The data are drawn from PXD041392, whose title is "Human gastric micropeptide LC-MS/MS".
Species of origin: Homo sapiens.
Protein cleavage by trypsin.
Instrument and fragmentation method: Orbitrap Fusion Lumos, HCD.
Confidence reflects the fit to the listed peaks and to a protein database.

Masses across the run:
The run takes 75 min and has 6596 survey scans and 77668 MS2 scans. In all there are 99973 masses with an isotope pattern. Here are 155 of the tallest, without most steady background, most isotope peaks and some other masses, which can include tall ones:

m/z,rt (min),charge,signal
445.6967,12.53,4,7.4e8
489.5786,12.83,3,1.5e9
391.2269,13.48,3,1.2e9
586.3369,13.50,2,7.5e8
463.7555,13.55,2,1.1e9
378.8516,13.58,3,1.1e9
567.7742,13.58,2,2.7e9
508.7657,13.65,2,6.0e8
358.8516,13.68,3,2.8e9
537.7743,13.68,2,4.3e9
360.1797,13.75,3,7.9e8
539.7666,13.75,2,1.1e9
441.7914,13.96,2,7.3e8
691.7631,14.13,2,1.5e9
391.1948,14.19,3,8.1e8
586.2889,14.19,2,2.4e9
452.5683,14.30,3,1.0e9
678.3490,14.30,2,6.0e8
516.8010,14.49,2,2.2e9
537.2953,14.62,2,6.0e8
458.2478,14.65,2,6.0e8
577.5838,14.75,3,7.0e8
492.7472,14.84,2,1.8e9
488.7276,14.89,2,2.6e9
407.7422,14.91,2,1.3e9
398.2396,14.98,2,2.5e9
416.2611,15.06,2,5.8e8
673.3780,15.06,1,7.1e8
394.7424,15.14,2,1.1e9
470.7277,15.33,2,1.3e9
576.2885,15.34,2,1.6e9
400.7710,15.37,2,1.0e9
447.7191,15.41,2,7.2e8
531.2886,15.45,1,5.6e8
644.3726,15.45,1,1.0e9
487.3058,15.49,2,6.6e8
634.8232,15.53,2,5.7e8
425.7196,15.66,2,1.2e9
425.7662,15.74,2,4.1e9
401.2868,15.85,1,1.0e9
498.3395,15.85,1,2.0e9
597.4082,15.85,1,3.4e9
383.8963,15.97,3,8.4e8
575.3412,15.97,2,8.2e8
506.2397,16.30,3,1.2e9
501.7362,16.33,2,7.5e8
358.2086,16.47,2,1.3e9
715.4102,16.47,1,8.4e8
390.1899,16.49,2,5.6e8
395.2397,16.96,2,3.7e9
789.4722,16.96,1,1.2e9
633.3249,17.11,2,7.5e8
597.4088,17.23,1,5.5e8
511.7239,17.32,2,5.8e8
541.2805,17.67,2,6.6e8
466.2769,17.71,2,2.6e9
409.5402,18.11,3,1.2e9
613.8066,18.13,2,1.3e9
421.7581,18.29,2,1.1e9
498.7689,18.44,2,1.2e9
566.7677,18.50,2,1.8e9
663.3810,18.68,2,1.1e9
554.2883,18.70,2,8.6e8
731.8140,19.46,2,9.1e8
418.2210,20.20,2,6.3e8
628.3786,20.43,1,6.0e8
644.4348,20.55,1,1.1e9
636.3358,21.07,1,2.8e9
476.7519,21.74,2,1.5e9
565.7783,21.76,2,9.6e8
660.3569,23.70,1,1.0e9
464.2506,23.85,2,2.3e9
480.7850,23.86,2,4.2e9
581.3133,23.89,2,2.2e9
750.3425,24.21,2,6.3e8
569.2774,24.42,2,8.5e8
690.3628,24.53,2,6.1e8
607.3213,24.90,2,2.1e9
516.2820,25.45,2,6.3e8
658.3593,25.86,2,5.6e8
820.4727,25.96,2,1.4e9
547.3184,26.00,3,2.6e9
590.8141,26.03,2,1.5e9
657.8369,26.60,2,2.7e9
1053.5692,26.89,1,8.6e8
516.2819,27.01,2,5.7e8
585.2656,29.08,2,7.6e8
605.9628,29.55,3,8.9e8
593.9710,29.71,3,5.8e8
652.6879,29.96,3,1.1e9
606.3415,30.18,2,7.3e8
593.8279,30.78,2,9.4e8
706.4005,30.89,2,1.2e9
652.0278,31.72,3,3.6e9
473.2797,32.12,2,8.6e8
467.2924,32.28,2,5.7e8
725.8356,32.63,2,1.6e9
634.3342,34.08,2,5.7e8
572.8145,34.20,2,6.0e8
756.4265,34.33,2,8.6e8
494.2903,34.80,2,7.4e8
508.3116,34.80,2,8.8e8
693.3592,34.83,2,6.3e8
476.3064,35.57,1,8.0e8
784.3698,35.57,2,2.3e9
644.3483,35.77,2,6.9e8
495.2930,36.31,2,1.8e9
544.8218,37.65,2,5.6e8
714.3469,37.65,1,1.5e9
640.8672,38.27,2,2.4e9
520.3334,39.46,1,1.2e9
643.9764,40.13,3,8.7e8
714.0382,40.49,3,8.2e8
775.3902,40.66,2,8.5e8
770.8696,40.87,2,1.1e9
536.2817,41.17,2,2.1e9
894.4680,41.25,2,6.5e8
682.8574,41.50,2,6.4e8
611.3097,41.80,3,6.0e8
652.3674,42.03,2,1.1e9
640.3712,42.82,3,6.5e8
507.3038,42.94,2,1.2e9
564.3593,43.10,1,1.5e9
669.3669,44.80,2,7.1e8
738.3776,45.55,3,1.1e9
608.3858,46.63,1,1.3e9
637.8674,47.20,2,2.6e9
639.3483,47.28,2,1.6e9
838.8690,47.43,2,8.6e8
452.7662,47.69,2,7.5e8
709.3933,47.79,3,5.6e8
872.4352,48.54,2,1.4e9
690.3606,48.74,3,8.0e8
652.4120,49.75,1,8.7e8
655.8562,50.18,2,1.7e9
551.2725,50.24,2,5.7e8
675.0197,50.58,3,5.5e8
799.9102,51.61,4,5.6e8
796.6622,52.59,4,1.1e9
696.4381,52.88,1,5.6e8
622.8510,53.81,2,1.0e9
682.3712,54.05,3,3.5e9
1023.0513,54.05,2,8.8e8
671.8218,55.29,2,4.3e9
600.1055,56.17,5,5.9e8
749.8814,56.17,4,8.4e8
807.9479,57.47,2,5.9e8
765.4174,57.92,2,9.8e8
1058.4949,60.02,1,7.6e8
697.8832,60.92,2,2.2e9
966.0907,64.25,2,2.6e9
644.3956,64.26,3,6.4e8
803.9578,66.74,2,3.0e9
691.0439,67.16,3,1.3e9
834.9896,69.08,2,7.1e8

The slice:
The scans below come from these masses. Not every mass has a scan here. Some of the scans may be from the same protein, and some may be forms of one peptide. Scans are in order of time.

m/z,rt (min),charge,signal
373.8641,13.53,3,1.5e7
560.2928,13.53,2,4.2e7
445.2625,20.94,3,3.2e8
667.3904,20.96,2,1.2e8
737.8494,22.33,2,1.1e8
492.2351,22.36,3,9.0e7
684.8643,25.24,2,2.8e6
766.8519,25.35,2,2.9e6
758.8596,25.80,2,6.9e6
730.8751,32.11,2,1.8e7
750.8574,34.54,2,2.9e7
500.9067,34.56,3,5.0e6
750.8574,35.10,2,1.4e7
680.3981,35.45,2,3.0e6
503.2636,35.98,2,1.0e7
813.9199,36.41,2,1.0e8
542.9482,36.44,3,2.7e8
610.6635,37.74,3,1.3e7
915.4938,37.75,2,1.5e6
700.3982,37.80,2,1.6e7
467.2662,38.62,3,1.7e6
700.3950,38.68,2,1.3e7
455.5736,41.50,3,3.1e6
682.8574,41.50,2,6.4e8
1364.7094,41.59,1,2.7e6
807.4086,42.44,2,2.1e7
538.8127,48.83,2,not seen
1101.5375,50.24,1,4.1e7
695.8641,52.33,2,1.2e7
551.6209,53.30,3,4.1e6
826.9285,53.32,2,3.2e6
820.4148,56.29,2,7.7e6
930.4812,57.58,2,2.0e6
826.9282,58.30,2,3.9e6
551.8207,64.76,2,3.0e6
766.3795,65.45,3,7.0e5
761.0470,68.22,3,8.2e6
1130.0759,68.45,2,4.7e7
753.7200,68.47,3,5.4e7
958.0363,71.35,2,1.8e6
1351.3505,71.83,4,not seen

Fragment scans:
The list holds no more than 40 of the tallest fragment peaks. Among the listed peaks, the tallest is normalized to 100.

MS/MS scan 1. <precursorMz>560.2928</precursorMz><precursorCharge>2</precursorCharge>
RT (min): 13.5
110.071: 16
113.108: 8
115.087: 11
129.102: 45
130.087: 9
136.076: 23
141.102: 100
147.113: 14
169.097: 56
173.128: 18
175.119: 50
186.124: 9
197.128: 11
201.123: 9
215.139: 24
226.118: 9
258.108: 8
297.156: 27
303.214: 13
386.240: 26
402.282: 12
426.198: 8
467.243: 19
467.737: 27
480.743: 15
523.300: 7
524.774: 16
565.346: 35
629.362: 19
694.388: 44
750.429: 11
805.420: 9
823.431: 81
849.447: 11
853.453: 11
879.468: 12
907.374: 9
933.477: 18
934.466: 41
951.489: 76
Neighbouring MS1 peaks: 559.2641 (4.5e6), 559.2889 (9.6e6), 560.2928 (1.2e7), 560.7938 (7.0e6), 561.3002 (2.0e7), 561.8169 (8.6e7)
Matched peaks: 136.076 Y immonium; 141.102 a2; 169.097 b2; 175.119 y1; 258.108 internal QE; 297.156 b3; 303.214 y2; 402.282 y3; 426.198 b4; 467.243 y7-H2O^2; 467.737 y7-NH3^2; 565.346 y4; 694.388 y5; 805.420 y6-H2O; 823.431 y6; 933.477 y7-H2O; 934.466 y7-NH3; 951.489 y7
Best match: [+26.0157]-AAQEEYVKR
Match probability: 0.55

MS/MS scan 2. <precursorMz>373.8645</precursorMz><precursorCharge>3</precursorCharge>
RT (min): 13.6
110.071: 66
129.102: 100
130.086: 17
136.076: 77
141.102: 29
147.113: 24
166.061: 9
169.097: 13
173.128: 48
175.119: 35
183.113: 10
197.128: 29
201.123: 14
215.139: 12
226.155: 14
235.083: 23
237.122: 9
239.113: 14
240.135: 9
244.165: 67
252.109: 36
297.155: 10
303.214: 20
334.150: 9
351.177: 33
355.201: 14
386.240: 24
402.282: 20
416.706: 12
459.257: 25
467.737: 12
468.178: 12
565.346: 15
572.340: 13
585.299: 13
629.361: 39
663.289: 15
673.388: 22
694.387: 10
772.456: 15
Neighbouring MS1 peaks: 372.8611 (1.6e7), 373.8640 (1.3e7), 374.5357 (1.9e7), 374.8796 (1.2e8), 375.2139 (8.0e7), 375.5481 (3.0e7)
Matched peaks: 136.076 Y immonium; 141.102 a2; 169.097 b2; 175.119 y1; 297.155 b3; 303.214 y2; 402.282 y3; 467.737 y7-NH3^2; 565.346 y4; 694.387 y5
Best match: [+26.0157]-AAQEEYVKR
Match probability: 0.80

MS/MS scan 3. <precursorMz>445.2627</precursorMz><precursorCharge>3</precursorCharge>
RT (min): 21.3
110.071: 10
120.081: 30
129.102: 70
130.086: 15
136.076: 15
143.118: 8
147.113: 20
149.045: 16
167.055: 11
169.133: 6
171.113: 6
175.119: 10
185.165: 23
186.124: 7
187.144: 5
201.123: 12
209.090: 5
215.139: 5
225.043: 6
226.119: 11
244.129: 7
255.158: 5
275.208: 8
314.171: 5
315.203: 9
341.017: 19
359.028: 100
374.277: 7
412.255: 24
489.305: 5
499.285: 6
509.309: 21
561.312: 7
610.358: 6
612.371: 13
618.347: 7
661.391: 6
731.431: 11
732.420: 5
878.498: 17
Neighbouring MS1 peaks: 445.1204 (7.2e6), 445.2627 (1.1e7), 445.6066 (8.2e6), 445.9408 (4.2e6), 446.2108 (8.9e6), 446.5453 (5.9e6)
Matched peaks: 120.081 F immonium; 129.102 y1-H2O; 130.086 y1-NH3; 147.113 y1; 185.165 a2; 275.208 y2; 374.277 y3; 489.305 y4; 561.312 y9^2; 618.347 y5; 731.431 y6; 878.498 y7
Best match: LVDKFLEDVKK
Match probability: 0.99

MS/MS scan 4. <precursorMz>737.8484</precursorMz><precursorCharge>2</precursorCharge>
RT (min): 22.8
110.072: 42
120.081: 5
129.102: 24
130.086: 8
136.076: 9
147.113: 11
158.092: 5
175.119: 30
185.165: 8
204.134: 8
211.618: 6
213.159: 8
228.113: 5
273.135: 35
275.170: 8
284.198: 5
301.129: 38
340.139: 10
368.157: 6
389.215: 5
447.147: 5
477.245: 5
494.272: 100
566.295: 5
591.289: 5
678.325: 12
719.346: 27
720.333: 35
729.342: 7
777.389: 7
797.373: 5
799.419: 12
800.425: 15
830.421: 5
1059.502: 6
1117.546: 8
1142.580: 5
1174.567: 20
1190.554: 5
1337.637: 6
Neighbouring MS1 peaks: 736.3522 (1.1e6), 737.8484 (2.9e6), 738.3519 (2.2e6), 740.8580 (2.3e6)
Matched peaks: 110.072 H immonium; 129.102 y1-H2O; 130.086 y1-NH3; 136.076 Y immonium; 147.113 y1; 204.134 y2; 273.135 a2; 275.170 y3; 301.129 b2; 340.139 b3-H2O; 389.215 y4; 591.289 y6; 678.325 y7; 729.342 precursor-NH3^2; 777.389 y8; 797.373 b7; 1117.546 y11; 1174.567 y12; 1337.637 y13
Best match: HYGPGWVSMANAGK
Match probability: 0.99

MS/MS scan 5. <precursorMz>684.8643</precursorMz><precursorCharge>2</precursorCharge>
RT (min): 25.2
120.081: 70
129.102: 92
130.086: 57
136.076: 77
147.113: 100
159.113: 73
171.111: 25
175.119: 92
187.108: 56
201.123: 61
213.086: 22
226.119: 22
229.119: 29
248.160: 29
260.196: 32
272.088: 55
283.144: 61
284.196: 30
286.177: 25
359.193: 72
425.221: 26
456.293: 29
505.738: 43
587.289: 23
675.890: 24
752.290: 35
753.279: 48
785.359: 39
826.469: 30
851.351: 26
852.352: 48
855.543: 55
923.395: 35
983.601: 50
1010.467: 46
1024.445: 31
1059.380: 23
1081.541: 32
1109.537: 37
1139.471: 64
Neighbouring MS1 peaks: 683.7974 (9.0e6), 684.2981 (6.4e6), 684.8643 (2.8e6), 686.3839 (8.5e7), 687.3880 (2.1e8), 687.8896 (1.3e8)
Matched peaks: 120.081 F immonium; 129.102 y1-H2O; 130.086 y1-NH3; 147.113 y1; 213.086 b2; 260.196 y2; 505.738 b9^2; 785.359 b7; 1010.467 b9; 1081.541 a10; 1109.537 b10
Best match: [+26.0157]-ADDGRPFPQVIK
Match probability: 0.30

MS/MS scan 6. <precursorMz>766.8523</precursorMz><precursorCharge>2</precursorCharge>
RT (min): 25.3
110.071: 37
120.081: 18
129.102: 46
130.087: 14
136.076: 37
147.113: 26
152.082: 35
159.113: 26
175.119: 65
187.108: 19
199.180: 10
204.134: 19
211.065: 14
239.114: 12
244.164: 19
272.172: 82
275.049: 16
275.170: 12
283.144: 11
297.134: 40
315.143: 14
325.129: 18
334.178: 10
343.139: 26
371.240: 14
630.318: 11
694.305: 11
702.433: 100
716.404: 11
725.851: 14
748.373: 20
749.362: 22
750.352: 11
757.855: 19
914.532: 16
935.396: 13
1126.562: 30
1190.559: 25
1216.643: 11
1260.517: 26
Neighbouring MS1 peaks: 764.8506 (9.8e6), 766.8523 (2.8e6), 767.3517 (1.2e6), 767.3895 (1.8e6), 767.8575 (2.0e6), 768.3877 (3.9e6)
Matched peaks: 110.071 H immonium; 129.102 y1-H2O; 130.087 y1-NH3; 136.076 Y immonium; 147.113 y1; 152.082 a1; 187.108 y2-NH3; 204.134 y2; 275.170 y3; 315.143 a2; 325.129 b2-H2O; 343.139 b2; 630.318 y7-CH4SO; 1126.562 y12-CH4SO; 1190.559 y12
Best match: [+42.0106]-HYGPGWVSM[+15.9949]ANAGK
Match probability: 0.35

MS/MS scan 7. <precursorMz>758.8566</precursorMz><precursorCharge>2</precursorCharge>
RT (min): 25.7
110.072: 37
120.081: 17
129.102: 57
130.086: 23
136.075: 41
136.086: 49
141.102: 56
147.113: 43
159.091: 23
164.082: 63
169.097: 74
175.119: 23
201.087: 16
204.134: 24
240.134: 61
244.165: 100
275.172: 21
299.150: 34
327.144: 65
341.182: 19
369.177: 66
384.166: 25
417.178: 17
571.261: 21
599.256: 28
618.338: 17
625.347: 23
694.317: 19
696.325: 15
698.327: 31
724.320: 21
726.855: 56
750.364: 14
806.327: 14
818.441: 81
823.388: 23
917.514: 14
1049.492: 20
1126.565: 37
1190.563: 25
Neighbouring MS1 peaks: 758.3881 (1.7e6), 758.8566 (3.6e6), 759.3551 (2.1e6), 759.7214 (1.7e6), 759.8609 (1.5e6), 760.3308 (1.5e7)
Compared with scan 4, this peptide measures about 42.02 Da heavier. The peaks in common include that scan's y1, y2 and y3.
Matched peaks: 110.072 H immonium; 129.102 y1-H2O; 130.086 y1-NH3; 136.075 Y immonium; 136.086 a1; 147.113 y1; 159.091 W immonium; 164.082 b1; 204.134 y2; 275.172 y3; 299.150 a2; 327.144 b2; 384.166 b3; 694.317 y7; 696.325 a6; 724.320 b6; 726.855 precursor-CH4SO^2; 823.388 b7; 1126.565 y12-CH4SO; 1190.563 y12
Best match: [+26.0157]-HYGPGWVSM[+15.9949]ANAGK
Match probability: 0.80

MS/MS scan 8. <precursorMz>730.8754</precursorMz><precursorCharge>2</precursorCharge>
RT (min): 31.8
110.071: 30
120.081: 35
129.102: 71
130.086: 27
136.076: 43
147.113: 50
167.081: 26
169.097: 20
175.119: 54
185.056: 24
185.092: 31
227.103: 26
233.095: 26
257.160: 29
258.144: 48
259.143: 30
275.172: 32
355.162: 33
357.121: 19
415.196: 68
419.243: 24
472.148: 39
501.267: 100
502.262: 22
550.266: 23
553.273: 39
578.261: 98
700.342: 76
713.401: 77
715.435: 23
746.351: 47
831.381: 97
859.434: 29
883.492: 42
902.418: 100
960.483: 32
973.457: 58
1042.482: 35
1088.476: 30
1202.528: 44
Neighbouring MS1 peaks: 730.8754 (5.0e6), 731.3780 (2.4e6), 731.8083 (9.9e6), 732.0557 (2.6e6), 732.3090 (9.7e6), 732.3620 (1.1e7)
Matched peaks: 129.102 y1-H2O; 130.086 y1-NH3; 136.076 Y immonium; 147.113 y1; 257.160 y2-H2O; 258.144 y2-NH3; 259.143 a2; 275.172 y2; 355.162 internal PEQ; 415.196 b3; 501.267 y4; 550.266 a4; 578.261 b4; 746.351 b6; 859.434 b7; 883.492 y8; 960.483 b8
Best match: [+26.0157]-PYQYPALTPEQK
Match probability: 0.90

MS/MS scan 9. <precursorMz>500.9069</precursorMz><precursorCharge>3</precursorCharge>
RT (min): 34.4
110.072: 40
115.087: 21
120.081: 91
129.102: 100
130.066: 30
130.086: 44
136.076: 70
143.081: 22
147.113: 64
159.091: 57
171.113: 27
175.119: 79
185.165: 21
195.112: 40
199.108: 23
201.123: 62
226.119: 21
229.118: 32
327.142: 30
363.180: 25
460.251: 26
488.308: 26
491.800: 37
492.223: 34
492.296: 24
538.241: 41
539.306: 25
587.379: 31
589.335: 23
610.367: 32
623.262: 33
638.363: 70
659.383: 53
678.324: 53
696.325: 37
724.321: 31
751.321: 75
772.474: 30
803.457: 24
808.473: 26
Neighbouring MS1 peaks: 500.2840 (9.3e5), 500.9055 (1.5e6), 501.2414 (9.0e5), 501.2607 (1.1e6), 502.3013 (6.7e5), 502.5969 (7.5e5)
Against scan 4, the neutral mass is about 26.02 Da heavier. The peaks in common include scan 4's y1 and y7. Shifted by that mass: scan 4's b2 to 327.142.
Matched peaks: 110.072 H immonium; 129.102 y1-H2O; 130.086 y1-NH3; 136.076 Y immonium; 147.113 y1; 159.091 W immonium; 195.112 y4^2; 327.142 b2; 460.251 y5; 538.241 b5; 678.324 y7; 696.325 a6; 724.321 b6
Best match: [+26.0157]-HYGPGWVSMANAGK
Match probability: 0.85

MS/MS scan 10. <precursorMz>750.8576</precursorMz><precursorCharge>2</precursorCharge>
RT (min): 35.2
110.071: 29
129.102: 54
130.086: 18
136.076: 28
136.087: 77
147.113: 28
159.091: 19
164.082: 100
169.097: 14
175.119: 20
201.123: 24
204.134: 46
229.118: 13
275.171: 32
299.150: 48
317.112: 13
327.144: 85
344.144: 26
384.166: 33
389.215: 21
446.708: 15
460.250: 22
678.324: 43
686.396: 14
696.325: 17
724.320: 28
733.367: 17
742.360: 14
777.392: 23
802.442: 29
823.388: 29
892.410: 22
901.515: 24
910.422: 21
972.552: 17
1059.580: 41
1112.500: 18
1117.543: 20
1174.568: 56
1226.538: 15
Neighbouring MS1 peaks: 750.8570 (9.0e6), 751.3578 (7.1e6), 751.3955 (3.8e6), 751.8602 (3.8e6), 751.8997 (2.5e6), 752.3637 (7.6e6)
The same neutral mass as scan 9, at another charge. The peaks in common include scan 9's b2, b6, y1, y5 and y7.
Matched peaks: 110.071 H immonium; 129.102 y1-H2O; 130.086 y1-NH3; 136.076 Y immonium; 136.087 a1; 147.113 y1; 159.091 W immonium; 164.082 b1; 204.134 y2; 275.171 y3; 299.150 a2; 327.144 b2; 384.166 b3; 389.215 y4; 446.708 b8-H2O^2; 460.250 y5; 678.324 y7; 696.325 a6; 724.320 b6; 777.392 y8; 823.388 b7; 892.410 b8-H2O; 910.422 b8; 1112.500 b10; 1117.543 y11; 1174.568 y12; 1226.538 b11
Best match: [+26.0157]-HYGPGWVSMANAGK
Match probability: 0.70

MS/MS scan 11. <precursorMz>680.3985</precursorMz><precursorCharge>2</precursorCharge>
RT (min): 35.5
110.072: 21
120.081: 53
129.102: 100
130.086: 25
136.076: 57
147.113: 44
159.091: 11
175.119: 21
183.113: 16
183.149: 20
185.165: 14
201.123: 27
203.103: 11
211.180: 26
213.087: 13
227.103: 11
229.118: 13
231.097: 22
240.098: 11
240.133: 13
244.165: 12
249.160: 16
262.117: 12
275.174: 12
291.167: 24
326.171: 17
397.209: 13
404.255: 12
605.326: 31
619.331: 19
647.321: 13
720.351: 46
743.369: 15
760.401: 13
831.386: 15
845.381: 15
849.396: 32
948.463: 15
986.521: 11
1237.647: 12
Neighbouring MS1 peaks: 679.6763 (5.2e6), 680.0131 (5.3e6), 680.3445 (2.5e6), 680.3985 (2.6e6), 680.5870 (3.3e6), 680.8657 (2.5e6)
Matched peaks: 120.081 F immonium; 129.102 y1-H2O; 130.086 y1-NH3; 147.113 y1; 211.180 a2; 986.521 b8
Best match: [+26.0157]-LVDKFLEDVKK
Match probability: 0.35

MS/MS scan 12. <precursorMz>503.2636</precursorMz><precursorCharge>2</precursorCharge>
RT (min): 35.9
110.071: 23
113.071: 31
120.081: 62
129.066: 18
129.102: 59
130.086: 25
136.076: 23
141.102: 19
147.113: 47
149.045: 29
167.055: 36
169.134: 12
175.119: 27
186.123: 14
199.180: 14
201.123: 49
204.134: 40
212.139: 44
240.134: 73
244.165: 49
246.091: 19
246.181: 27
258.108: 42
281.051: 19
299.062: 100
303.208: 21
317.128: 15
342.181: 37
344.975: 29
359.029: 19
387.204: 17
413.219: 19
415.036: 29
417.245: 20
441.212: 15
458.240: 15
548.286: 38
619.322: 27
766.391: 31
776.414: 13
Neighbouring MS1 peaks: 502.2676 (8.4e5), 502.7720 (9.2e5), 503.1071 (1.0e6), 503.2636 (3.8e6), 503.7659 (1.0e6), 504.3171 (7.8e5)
Matched peaks: 120.081 F immonium; 129.102 y1-H2O; 130.086 y1-NH3; 147.113 y1; 186.123 y2-H2O; 204.134 y2; 212.139 a2; 240.134 b2; 317.128 internal AMN; 387.204 b3; 417.245 y4; 441.212 b4-NH3; 458.240 b4; 548.286 y5; 619.322 y6; 766.391 y7
Best match: [+26.0157]-VNFAMNVGK
Match probability: 0.90

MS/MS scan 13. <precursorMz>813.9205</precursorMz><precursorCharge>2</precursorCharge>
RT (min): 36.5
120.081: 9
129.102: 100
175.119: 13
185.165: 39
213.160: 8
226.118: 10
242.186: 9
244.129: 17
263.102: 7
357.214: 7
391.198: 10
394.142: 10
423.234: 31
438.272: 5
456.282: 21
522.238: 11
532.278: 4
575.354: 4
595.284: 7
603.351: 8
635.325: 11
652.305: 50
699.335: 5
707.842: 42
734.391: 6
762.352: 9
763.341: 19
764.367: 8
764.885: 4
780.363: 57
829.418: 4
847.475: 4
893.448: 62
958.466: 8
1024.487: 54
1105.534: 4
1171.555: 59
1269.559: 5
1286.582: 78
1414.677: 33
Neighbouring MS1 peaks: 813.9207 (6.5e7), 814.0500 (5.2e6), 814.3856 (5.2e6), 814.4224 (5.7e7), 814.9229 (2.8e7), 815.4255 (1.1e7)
Matched peaks: 120.081 F immonium; 175.119 y1; 185.165 a2; 213.160 b2; 242.186 internal IK; 244.129 internal KD; 263.102 internal DF; 357.214 internal IKD; 391.198 internal KDF; 394.142 internal DFM; 423.234 y3; 438.272 b4-H2O; 456.282 b4; 522.238 internal KDFM; 575.354 a5; 595.284 y5; 603.351 b5; 652.305 y6; 699.335 y12-NH3^2; 707.842 y12^2; 734.391 b6; 762.352 y7-H2O; 763.341 y7-NH3; 780.363 y7; 847.475 b7; 893.448 y8; 1024.487 y9; 1171.555 y10; 1269.559 y11-NH3; 1286.582 y11; 1414.677 y12
Best match: VIKDFMIQGGDFTR
Match probability: 0.99

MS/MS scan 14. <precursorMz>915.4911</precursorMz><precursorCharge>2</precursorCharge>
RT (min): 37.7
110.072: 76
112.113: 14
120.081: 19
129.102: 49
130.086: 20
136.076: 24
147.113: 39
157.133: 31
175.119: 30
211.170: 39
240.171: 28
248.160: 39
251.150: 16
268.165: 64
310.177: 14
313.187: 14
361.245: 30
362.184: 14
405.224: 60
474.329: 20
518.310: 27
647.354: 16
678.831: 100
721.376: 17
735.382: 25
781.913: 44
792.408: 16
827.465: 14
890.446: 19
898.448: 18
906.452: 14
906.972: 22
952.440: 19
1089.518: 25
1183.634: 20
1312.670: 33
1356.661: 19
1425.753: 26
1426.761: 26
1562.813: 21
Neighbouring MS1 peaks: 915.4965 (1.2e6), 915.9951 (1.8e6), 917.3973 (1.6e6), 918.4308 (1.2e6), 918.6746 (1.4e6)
Matched peaks: 110.072 H immonium; 112.113 a1; 129.102 y1-H2O; 130.086 y1-NH3; 147.113 y1; 240.171 a2; 248.160 y2; 251.150 internal HL; 268.165 b2; 361.245 y3; 405.224 b3; 474.329 y4; 518.310 b4; 647.354 b5; 678.831 b11^2; 735.382 b12^2; 781.913 y13^2; 827.465 y7; 890.446 b7; 906.972 precursor-NH3^2; 1183.634 y10; 1312.670 y11; 1356.661 b11; 1425.753 y12; 1426.761 y12 M+1; 1562.813 y13
Best match: [+26.0157]-LQHLENELTHDIITK
Match probability: 0.85

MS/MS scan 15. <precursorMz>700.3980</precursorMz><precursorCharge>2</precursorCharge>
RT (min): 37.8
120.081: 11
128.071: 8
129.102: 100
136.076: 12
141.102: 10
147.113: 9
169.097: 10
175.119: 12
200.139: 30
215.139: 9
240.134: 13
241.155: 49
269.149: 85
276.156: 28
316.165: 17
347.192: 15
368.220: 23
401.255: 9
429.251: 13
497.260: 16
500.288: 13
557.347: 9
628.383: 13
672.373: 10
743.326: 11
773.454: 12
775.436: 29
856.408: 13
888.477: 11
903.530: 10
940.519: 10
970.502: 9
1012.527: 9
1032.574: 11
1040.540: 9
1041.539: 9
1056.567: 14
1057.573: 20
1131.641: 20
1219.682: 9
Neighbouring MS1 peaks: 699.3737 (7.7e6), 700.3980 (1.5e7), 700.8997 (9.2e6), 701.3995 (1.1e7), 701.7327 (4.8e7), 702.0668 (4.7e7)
Matched peaks: 120.081 F immonium; 200.139 internal AK; 241.155 a2; 269.149 b2; 276.156 y2; 316.165 internal PFA; 347.192 y3; 368.220 b3; 429.251 internal PFAI; 497.260 b4; 500.288 internal PFAIA; 628.383 internal PFAIAK; 775.436 y7; 903.530 y8; 940.519 b8; 1032.574 y9; 1131.641 y10
Best match: [+26.0157]-IEVEKPFAIAKE
Match probability: 0.85

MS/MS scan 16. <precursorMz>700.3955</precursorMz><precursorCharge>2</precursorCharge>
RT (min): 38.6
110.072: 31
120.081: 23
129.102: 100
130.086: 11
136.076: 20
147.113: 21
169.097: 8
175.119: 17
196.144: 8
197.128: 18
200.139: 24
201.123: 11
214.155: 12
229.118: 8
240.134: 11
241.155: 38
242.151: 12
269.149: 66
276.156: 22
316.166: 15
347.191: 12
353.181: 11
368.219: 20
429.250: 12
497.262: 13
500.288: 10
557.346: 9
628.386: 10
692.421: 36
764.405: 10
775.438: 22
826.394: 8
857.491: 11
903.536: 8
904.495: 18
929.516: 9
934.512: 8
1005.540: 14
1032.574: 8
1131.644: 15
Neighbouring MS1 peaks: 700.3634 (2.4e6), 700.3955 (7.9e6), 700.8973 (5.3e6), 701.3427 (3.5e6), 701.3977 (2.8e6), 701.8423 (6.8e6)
The same precursor as scan 15. Shared peaks include that scan's b3, b4, y2, y3, y7, y8, y9 and y10.
Matched peaks: 120.081 F immonium; 241.155 a2; 269.149 b2; 276.156 y2; 316.166 internal PFA; 347.191 y3; 368.219 b3; 429.250 internal PFAI; 497.262 b4; 500.288 internal PFAIA; 628.386 internal PFAIAK; 775.438 y7; 903.536 y8; 1032.574 y9; 1131.644 y10
Best match: [+26.0157]-IEVEKPFAIAKE
Match probability: 0.85

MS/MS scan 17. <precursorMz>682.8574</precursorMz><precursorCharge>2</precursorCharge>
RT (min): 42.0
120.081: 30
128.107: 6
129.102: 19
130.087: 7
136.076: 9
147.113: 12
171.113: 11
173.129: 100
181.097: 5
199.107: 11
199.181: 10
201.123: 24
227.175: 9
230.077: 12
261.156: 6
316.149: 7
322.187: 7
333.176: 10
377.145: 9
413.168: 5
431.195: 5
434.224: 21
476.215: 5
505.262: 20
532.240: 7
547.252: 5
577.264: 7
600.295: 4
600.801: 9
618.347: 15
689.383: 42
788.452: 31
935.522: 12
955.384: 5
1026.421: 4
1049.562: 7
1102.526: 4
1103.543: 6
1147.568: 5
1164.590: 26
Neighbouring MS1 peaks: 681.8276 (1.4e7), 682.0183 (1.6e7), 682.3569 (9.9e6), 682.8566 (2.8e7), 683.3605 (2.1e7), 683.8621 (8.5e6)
Matched peaks: 120.081 F immonium; 129.102 y1-H2O; 130.087 y1-NH3; 147.113 y1; 171.113 internal VA; 173.129 a2; 201.123 b2; 230.077 internal DN; 316.149 b3; 333.176 y3; 377.145 internal DNF; 413.168 b4-NH3; 434.224 y4; 476.215 internal VDNF; 505.262 y5; 577.264 b5; 618.347 y6; 689.383 y7; 788.452 y8; 935.522 y9; 1049.562 y10; 1147.568 y11-NH3; 1164.590 y11
Best match: TVDNFVALATGEK
Match probability: 0.99

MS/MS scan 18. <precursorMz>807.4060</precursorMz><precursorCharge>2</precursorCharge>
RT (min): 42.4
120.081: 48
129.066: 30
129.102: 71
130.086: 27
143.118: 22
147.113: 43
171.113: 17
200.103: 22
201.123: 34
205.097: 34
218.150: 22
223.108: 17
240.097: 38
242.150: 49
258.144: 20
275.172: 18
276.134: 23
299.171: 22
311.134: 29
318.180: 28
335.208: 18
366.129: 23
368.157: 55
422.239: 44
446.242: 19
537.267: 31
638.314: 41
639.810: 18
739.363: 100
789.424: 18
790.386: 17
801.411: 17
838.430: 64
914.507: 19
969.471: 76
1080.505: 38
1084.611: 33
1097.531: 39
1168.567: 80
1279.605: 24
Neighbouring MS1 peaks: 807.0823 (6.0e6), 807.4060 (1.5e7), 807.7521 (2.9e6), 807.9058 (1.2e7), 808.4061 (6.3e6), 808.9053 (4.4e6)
Matched peaks: 120.081 F immonium; 129.102 y1-H2O; 130.086 y1-NH3; 143.118 internal GI-CO; 147.113 y1; 171.113 internal GI; 200.103 internal QA; 201.123 internal VT; 205.097 b2; 242.150 internal IQ; 258.144 y2-NH3; 275.172 y2; 276.134 internal FQ; 299.171 internal GIQ; 318.180 b3; 422.239 y3; 446.242 b4; 537.267 y4; 638.314 y5; 639.810 y11-H2O^2; 739.363 y6; 838.430 y7; 969.471 y8; 1080.505 y9-NH3; 1097.531 y9; 1168.567 y10; 1279.605 y11-NH3
Best match: FGIQAQMVTTDFQK
Match probability: 0.99

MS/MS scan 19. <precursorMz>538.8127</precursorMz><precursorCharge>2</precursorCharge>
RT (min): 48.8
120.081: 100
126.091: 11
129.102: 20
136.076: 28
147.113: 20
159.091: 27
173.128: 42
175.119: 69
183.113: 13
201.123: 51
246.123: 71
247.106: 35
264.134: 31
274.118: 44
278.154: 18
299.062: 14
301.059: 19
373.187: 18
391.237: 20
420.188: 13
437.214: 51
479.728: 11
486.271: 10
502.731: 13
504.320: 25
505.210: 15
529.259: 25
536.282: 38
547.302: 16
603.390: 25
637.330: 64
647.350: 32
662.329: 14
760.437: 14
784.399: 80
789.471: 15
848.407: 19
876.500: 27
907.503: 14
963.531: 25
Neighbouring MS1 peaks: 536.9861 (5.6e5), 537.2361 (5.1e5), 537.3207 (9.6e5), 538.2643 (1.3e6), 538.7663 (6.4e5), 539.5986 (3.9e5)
Matched peaks: 129.102 y1-H2O; 147.113 y1; 159.091 W immonium; 173.128 a2; 183.113 b2-H2O; 201.123 b2; 278.154 y2; 373.187 internal SWV; 391.237 y3; 486.271 internal SWVL; 504.320 y4; 603.390 y5; 789.471 y6; 876.500 y7; 963.531 y8
Best match: LSSWVLLMK
Match probability: 0.99

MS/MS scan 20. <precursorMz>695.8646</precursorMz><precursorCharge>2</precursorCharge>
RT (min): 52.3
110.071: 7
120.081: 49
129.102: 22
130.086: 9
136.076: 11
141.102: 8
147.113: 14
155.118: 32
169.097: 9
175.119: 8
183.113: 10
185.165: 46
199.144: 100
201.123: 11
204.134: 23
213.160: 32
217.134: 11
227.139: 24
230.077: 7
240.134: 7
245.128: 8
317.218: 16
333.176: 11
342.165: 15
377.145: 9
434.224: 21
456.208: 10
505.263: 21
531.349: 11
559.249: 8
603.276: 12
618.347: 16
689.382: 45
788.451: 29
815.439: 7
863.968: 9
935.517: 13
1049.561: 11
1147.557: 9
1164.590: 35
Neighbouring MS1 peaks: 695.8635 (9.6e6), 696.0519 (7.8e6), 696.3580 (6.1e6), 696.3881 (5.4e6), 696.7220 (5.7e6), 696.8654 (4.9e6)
Compared with scan 17, this peptide measures about 26.01 Da heavier. Recurring here: that scan's y4, y5, y6, y7, y8, y9, y10 and y11. Shifted by that mass: scan 17's b2 to 227.139, b3 to 342.165, b5 to 603.276.
Matched peaks: 120.081 F immonium; 129.102 y1-H2O; 130.086 y1-NH3; 147.113 y1; 199.144 a2; 227.139 b2; 230.077 internal DN; 333.176 y3; 342.165 b3; 377.145 internal DNF; 434.224 y4; 456.208 b4; 505.263 y5; 603.276 b5; 618.347 y6; 689.382 y7; 788.451 y8; 935.517 y9; 1049.561 y10; 1147.557 y11-NH3; 1164.590 y11
Best match: [+26.0157]-TVDNFVALATGEK
Match probability: 0.70

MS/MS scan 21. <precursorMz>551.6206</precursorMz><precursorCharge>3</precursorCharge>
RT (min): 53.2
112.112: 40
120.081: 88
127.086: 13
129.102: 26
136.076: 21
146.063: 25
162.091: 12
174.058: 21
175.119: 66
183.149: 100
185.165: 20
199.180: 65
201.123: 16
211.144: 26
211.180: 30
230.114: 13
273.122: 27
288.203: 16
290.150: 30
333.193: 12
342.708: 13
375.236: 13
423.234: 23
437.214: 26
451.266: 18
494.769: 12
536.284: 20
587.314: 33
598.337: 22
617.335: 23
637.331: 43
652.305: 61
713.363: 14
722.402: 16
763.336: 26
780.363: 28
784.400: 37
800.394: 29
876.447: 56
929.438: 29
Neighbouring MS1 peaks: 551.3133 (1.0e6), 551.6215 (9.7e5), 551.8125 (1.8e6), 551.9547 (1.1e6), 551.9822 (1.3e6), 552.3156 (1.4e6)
Matched peaks: 120.081 F immonium; 175.119 y1; 211.180 a2; 423.234 y3; 652.305 y6; 763.336 y7-NH3; 780.363 y7
Best match: [+26.0157]-VIKDFMIQGGDFTR
Match probability: 0.30

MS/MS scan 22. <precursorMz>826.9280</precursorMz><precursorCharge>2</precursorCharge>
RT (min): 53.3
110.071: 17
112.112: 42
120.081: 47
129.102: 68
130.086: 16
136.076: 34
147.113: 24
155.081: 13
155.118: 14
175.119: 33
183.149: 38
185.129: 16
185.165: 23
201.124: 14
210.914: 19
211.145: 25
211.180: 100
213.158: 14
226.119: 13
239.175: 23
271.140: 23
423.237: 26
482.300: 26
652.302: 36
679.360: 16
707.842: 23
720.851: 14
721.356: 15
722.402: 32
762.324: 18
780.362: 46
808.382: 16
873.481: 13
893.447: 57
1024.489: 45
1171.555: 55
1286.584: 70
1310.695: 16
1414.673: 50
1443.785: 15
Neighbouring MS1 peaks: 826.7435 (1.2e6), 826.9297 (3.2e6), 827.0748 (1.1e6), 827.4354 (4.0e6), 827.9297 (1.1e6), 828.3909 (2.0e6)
Relative to scan 13, the neutral mass is about 26.02 Da heavier. Shared peaks include scan 13's y6, y7, y8, y9, y10, y11, y12 and y12^2. Moved by the same mass: scan 13's b2 to 239.175, b4 to 482.300, b7 to 873.481.
Matched peaks: 120.081 F immonium; 175.119 y1; 211.180 a2; 239.175 b2; 423.237 y3; 482.300 b4; 652.302 y6; 707.842 y12^2; 780.362 y7; 873.481 b7; 893.447 y8; 1024.489 y9; 1171.555 y10; 1286.584 y11; 1414.673 y12
Best match: [+26.0157]-VIKDFMIQGGDFTR
Match probability: 0.70

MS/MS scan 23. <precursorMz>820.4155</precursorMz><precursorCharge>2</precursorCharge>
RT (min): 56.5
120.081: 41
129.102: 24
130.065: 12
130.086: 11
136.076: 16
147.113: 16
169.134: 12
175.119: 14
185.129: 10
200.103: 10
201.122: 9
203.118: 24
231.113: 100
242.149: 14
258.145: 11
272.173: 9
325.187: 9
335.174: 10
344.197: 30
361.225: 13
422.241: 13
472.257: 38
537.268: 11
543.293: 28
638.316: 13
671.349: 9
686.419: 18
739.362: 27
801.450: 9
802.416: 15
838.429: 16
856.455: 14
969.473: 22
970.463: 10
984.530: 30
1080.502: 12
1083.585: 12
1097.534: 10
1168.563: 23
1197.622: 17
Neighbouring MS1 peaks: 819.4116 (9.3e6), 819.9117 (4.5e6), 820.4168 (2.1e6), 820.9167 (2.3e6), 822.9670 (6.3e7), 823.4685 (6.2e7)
Compared with scan 18, this peptide measures about 26.02 Da heavier. Shared peaks include scan 18's y3, y4, y5, y6, y7, y8, y9 and y10. Shifted by that mass: scan 18's b2 to 231.113, b3 to 344.197, b4 to 472.257.
Matched peaks: 120.081 F immonium; 129.102 y1-H2O; 130.086 y1-NH3; 147.113 y1; 200.103 internal QA; 201.122 internal VT; 203.118 a2; 231.113 b2; 242.149 internal IQ; 258.145 y2-NH3; 344.197 b3; 422.241 y3; 472.257 b4; 537.268 y4; 543.293 b5; 638.316 y5; 671.349 b6; 739.362 y6; 838.429 y7; 969.473 y8; 1080.502 y9-NH3; 1097.534 y9; 1168.563 y10
Best match: [+26.0157]-FGIQAQMVTTDFQK
Match probability: 0.90

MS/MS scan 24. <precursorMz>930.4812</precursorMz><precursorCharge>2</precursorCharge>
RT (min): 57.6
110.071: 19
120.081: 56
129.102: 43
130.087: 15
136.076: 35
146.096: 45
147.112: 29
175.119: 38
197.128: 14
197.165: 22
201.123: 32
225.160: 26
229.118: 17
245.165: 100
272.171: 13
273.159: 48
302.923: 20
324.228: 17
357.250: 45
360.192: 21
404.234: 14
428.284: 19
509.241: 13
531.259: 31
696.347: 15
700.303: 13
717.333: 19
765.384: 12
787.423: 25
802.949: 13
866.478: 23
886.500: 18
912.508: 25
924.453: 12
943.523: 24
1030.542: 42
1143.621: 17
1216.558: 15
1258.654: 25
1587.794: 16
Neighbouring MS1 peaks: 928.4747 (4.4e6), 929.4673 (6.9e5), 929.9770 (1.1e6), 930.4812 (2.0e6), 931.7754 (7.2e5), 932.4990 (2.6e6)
Matched peaks: 120.081 F immonium; 129.102 y1-H2O; 130.087 y1-NH3; 147.112 y1; 201.123 internal LS; 229.118 internal DL; 245.165 a2; 273.159 b2; 357.250 y3; 360.192 b3; 428.284 y4; 531.259 b5; 700.303 b7-NH3; 717.333 b7; 787.423 y7; 886.500 y8; 943.523 y9; 1030.542 y10; 1143.621 y11; 1258.654 y12; 1587.794 y16
Best match: [+26.0157]-VFSNGADLSGVTEEAPLK
Match probability: 0.85

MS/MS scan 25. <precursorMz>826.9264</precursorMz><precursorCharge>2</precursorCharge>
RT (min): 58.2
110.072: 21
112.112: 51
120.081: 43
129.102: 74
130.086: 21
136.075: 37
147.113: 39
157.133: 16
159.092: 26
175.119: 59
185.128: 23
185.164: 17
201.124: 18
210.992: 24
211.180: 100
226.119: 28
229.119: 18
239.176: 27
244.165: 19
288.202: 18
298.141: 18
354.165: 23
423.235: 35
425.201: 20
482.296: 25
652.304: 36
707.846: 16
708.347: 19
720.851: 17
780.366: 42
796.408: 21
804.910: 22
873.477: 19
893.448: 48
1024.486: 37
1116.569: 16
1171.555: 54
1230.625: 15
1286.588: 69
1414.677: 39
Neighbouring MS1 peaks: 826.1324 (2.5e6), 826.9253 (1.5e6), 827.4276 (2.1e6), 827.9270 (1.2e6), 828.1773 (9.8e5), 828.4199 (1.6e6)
Against scan 13, this peptide measures about 26.01 Da heavier. The peaks in common include scan 13's y6, y7, y8, y9, y10, y11, y12 and y12^2. Moved by the same mass: scan 13's b2 to 239.176, b4 to 482.296.
Matched peaks: 120.081 F immonium; 175.119 y1; 211.180 a2; 239.176 b2; 423.235 y3; 482.296 b4; 652.304 y6; 707.846 y12^2; 708.347 y12^2 M+1; 780.366 y7; 893.448 y8; 1024.486 y9; 1171.555 y10; 1230.625 b11; 1286.588 y11; 1414.677 y12
Best match: [+26.0157]-VIKDFMIQGGDFTR
Match probability: 0.75

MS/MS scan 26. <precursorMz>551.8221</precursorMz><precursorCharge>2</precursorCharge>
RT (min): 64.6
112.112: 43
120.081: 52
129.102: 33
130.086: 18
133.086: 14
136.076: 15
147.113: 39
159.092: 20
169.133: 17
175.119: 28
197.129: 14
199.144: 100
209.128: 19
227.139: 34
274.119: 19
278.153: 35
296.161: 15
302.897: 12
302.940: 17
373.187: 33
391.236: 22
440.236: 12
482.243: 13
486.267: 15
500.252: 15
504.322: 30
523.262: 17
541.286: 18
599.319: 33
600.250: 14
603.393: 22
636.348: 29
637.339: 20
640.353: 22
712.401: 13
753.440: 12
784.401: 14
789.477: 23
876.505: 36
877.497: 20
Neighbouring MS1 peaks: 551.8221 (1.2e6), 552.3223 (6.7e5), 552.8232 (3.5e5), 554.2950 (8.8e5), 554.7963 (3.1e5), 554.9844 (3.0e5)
Against scan 19, this peptide measures about 26.02 Da heavier. Recurring here: scan 19's y1, y2, y3, y4, y5, y6 and y7. Shifted by that mass: scan 19's b2 to 227.139.
Matched peaks: 112.112 a1; 129.102 y1-H2O; 130.086 y1-NH3; 147.113 y1; 159.092 W immonium; 199.144 a2; 209.128 b2-H2O; 227.139 b2; 274.119 internal SW; 278.153 y2; 296.161 b3-H2O; 373.187 internal SWV; 391.236 y3; 482.243 b4-H2O; 500.252 b4; 504.322 y4; 599.319 b5; 603.393 y5; 712.401 b6; 789.477 y6; 876.505 y7
Best match: [+26.0157]-LSSWVLLMK
Match probability: 0.90

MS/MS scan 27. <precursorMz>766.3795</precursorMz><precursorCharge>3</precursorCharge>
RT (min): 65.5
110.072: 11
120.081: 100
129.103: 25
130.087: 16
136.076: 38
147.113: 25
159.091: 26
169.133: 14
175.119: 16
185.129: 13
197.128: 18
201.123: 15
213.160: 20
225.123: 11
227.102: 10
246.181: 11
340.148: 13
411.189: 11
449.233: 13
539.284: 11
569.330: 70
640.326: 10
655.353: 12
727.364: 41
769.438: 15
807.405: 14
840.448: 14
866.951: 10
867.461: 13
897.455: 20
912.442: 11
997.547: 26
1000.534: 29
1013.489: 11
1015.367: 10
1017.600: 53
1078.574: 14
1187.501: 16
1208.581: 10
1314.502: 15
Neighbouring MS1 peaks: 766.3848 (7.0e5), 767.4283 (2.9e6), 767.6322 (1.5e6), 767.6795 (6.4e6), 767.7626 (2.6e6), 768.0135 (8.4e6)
Matched peaks: 120.081 F immonium; 129.103 y1-H2O; 130.087 y1-NH3; 147.113 y1; 246.181 y2; 569.330 y5; 769.438 y7; 897.455 y16-NH3^2; 997.547 y9; 1187.501 b12
Best match: GTEAAGAM[+15.9949]FLEAIPMSIPPEVK, carrying a sodium ion in place of a proton (+21.982 Da) at an undetermined site
Match probability: 0.40

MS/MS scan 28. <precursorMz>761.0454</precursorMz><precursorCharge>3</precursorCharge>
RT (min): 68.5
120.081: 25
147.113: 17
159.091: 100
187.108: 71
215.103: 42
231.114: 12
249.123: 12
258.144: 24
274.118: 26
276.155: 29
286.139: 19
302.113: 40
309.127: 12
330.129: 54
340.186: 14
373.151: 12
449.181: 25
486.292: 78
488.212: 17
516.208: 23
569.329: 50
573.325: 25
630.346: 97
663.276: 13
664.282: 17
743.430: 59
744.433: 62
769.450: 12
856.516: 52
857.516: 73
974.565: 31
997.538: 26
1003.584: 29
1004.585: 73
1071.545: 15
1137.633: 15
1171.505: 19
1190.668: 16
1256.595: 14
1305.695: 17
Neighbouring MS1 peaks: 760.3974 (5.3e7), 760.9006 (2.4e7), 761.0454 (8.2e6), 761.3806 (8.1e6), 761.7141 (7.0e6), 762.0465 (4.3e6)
Matched peaks: 120.081 F immonium; 147.113 y1; 569.329 y5; 769.450 y7; 997.538 y9; 1171.505 b12
Best match: GTEAAGAMFLEAIPMSIPPEVK, carrying a sodium ion in place of a proton (+21.982 Da) at an undetermined site
Match probability: 0.35

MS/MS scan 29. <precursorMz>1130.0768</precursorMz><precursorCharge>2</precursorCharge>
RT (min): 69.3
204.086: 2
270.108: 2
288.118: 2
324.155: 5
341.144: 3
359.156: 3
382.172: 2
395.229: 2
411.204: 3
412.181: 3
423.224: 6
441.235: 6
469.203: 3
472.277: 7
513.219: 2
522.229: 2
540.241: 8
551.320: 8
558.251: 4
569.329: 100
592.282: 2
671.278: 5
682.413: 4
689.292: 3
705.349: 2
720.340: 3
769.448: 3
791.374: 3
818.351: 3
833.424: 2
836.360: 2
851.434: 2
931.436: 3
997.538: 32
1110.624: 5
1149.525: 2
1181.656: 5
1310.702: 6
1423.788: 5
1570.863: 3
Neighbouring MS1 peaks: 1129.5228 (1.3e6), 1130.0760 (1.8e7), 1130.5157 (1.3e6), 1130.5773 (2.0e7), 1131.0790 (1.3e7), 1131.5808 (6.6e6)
Matched peaks: 270.108 b3-H2O; 288.118 b3; 324.155 internal PPE; 341.144 b4-H2O; 359.156 b4; 395.229 internal SIPP; 412.181 b5-H2O; 423.224 internal PPEV; 469.203 b6-H2O; 472.277 y4; 540.241 b7-H2O; 551.320 y5-H2O; 558.251 b7; 569.329 y5; 671.278 b8-H2O; 682.413 y6; 689.292 b8; 769.448 y7; 818.351 b9-H2O; 836.360 b9; 931.436 b10-H2O; 997.538 y9; 1110.624 y10; 1149.525 b12; 1181.656 y11; 1310.702 y12; 1423.788 y13; 1570.863 y14
Best match: GTEAAGAMFLEAIPMSIPPEVK
Match probability: 0.99

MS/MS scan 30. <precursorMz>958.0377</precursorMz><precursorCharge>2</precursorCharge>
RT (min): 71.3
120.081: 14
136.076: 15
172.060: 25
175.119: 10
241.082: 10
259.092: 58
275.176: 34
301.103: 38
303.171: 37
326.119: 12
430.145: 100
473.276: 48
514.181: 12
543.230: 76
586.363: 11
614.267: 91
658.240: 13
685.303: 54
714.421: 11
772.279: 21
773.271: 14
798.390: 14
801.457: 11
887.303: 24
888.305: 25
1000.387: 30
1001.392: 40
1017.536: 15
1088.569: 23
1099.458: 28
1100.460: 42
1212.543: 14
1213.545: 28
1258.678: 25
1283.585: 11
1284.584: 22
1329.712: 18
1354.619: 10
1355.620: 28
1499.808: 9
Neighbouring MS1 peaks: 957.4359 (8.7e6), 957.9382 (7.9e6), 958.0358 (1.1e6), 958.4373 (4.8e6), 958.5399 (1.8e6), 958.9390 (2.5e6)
Matched peaks: 136.076 Y immonium; 175.119 y1; 275.176 a2; 303.171 b2; 473.276 b4; 586.363 b5; 714.421 b7; 801.457 y7; 1017.536 y9; 1088.569 y10; 1258.678 y12; 1329.712 y13; 1499.808 y15
Best match: [+26.0157]-LYIGLAGLATDVQTVAQR
Match probability: 0.80

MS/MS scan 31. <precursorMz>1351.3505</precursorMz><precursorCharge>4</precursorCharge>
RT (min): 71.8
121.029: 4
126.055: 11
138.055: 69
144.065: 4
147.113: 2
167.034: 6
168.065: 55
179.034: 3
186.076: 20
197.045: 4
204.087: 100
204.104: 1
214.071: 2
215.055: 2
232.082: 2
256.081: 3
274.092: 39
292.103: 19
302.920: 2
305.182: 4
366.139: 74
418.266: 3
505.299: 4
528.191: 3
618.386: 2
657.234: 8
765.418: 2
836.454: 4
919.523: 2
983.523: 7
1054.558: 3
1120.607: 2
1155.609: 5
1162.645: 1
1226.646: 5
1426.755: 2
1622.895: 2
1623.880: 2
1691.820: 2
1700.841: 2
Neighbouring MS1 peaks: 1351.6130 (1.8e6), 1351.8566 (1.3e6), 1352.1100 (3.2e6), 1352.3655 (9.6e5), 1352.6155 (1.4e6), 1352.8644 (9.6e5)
Matched peaks: none made
Best match: unassigned

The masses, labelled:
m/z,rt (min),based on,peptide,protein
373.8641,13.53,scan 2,[+26.0157]-AAQEEYVKR (uncertain),"ALDOA, if the peptide is right"
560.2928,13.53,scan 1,[+26.0157]-AAQEEYVKR (uncertain),"ALDOA, if the peptide is right"
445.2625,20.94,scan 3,LVDKFLEDVKK,SERPINA1
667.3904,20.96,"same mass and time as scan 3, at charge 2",LVDKFLEDVKK,SERPINA1
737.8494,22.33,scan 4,HYGPGWVSMANAGK,PPIB
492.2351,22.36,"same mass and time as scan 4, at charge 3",HYGPGWVSMANAGK,PPIB
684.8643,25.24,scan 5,[+26.0157]-ADDGRPFPQVIK (only a guess),"ALDOA, if the peptide is right"
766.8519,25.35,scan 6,[+42.0106]-HYGPGWVSM[+15.9949]ANAGK (only a guess),"PPIB, if the peptide is right"
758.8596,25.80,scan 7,[+26.0157]-HYGPGWVSM[+15.9949]ANAGK (uncertain),"PPIB, if the peptide is right"
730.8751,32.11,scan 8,[+26.0157]-PYQYPALTPEQK,ALDOA
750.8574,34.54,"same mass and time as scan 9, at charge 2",[+26.0157]-HYGPGWVSMANAGK,PPIB
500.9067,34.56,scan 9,[+26.0157]-HYGPGWVSMANAGK,PPIB
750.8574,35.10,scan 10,[+26.0157]-HYGPGWVSMANAGK (uncertain),"PPIB, if the peptide is right"
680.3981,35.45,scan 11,[+26.0157]-LVDKFLEDVKK (only a guess),"SERPINA1, if the peptide is right"
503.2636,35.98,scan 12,[+26.0157]-VNFAMNVGK,PKM
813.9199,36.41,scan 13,VIKDFMIQGGDFTR,PPIB
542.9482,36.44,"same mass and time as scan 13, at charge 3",VIKDFMIQGGDFTR,PPIB
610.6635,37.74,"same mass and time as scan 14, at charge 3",[+26.0157]-LQHLENELTHDIITK,SERPINA1
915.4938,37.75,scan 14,[+26.0157]-LQHLENELTHDIITK,SERPINA1
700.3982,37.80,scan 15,[+26.0157]-IEVEKPFAIAKE,PPIB
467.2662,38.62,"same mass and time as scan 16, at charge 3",[+26.0157]-IEVEKPFAIAKE,PPIB
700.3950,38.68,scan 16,[+26.0157]-IEVEKPFAIAKE,PPIB
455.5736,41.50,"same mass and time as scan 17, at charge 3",TVDNFVALATGEK,PPIB
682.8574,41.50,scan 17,TVDNFVALATGEK,PPIB
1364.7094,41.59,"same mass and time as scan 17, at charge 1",TVDNFVALATGEK,PPIB
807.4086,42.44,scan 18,FGIQAQMVTTDFQK,PSMB3
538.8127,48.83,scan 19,LSSWVLLMK,SERPINA1
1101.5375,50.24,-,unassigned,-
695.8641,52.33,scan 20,[+26.0157]-TVDNFVALATGEK (uncertain),"PPIB, if the peptide is right"
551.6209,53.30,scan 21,[+26.0157]-VIKDFMIQGGDFTR (only a guess),"PPIB, if the peptide is right"
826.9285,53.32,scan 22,[+26.0157]-VIKDFMIQGGDFTR (uncertain),"PPIB, if the peptide is right"
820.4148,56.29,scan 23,[+26.0157]-FGIQAQMVTTDFQK,PSMB3
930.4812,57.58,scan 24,[+26.0157]-VFSNGADLSGVTEEAPLK,SERPINA1
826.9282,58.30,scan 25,[+26.0157]-VIKDFMIQGGDFTR (uncertain),"PPIB, if the peptide is right"
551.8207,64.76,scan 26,[+26.0157]-LSSWVLLMK,SERPINA1
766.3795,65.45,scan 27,GTEAAGAM[+15.9949]FLEAIPMSIPPEVK with a sodium ion in place of a proton (+21.982 Da) (unlocalised) (only a guess),"SERPINA1, if the peptide is right"
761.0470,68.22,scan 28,GTEAAGAMFLEAIPMSIPPEVK with a sodium ion in place of a proton (+21.982 Da) (unlocalised) (only a guess),"SERPINA1, if the peptide is right"
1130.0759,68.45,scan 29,GTEAAGAMFLEAIPMSIPPEVK,SERPINA1
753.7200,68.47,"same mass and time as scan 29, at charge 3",GTEAAGAMFLEAIPMSIPPEVK,SERPINA1
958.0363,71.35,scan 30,[+26.0157]-LYIGLAGLATDVQTVAQR (uncertain),"PSMB3, if the peptide is right"
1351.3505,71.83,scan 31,unassigned,-

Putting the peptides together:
- Scans 3, 14, 19, 24, 26 and 29: 5 peptides of Alpha-1-antitrypsin (SERPINA1, P01009). These scans cover residues 150-160, 259-267, 284-298, 335-352 and 368-389 of its 418 residues. Scans 11, 27 and 28 may belong here too.
- Scans 4, 9, 13, 15, 16 and 17: 4 peptides of Peptidyl-prolyl cis-trans isomerase B (PPIB, P23284). These scans cover residues 72-84, 96-109, 132-145 and 205-216 of its 216 residues. Scans 6, 7, 10, 20, 21, 22 and 25 may belong here too.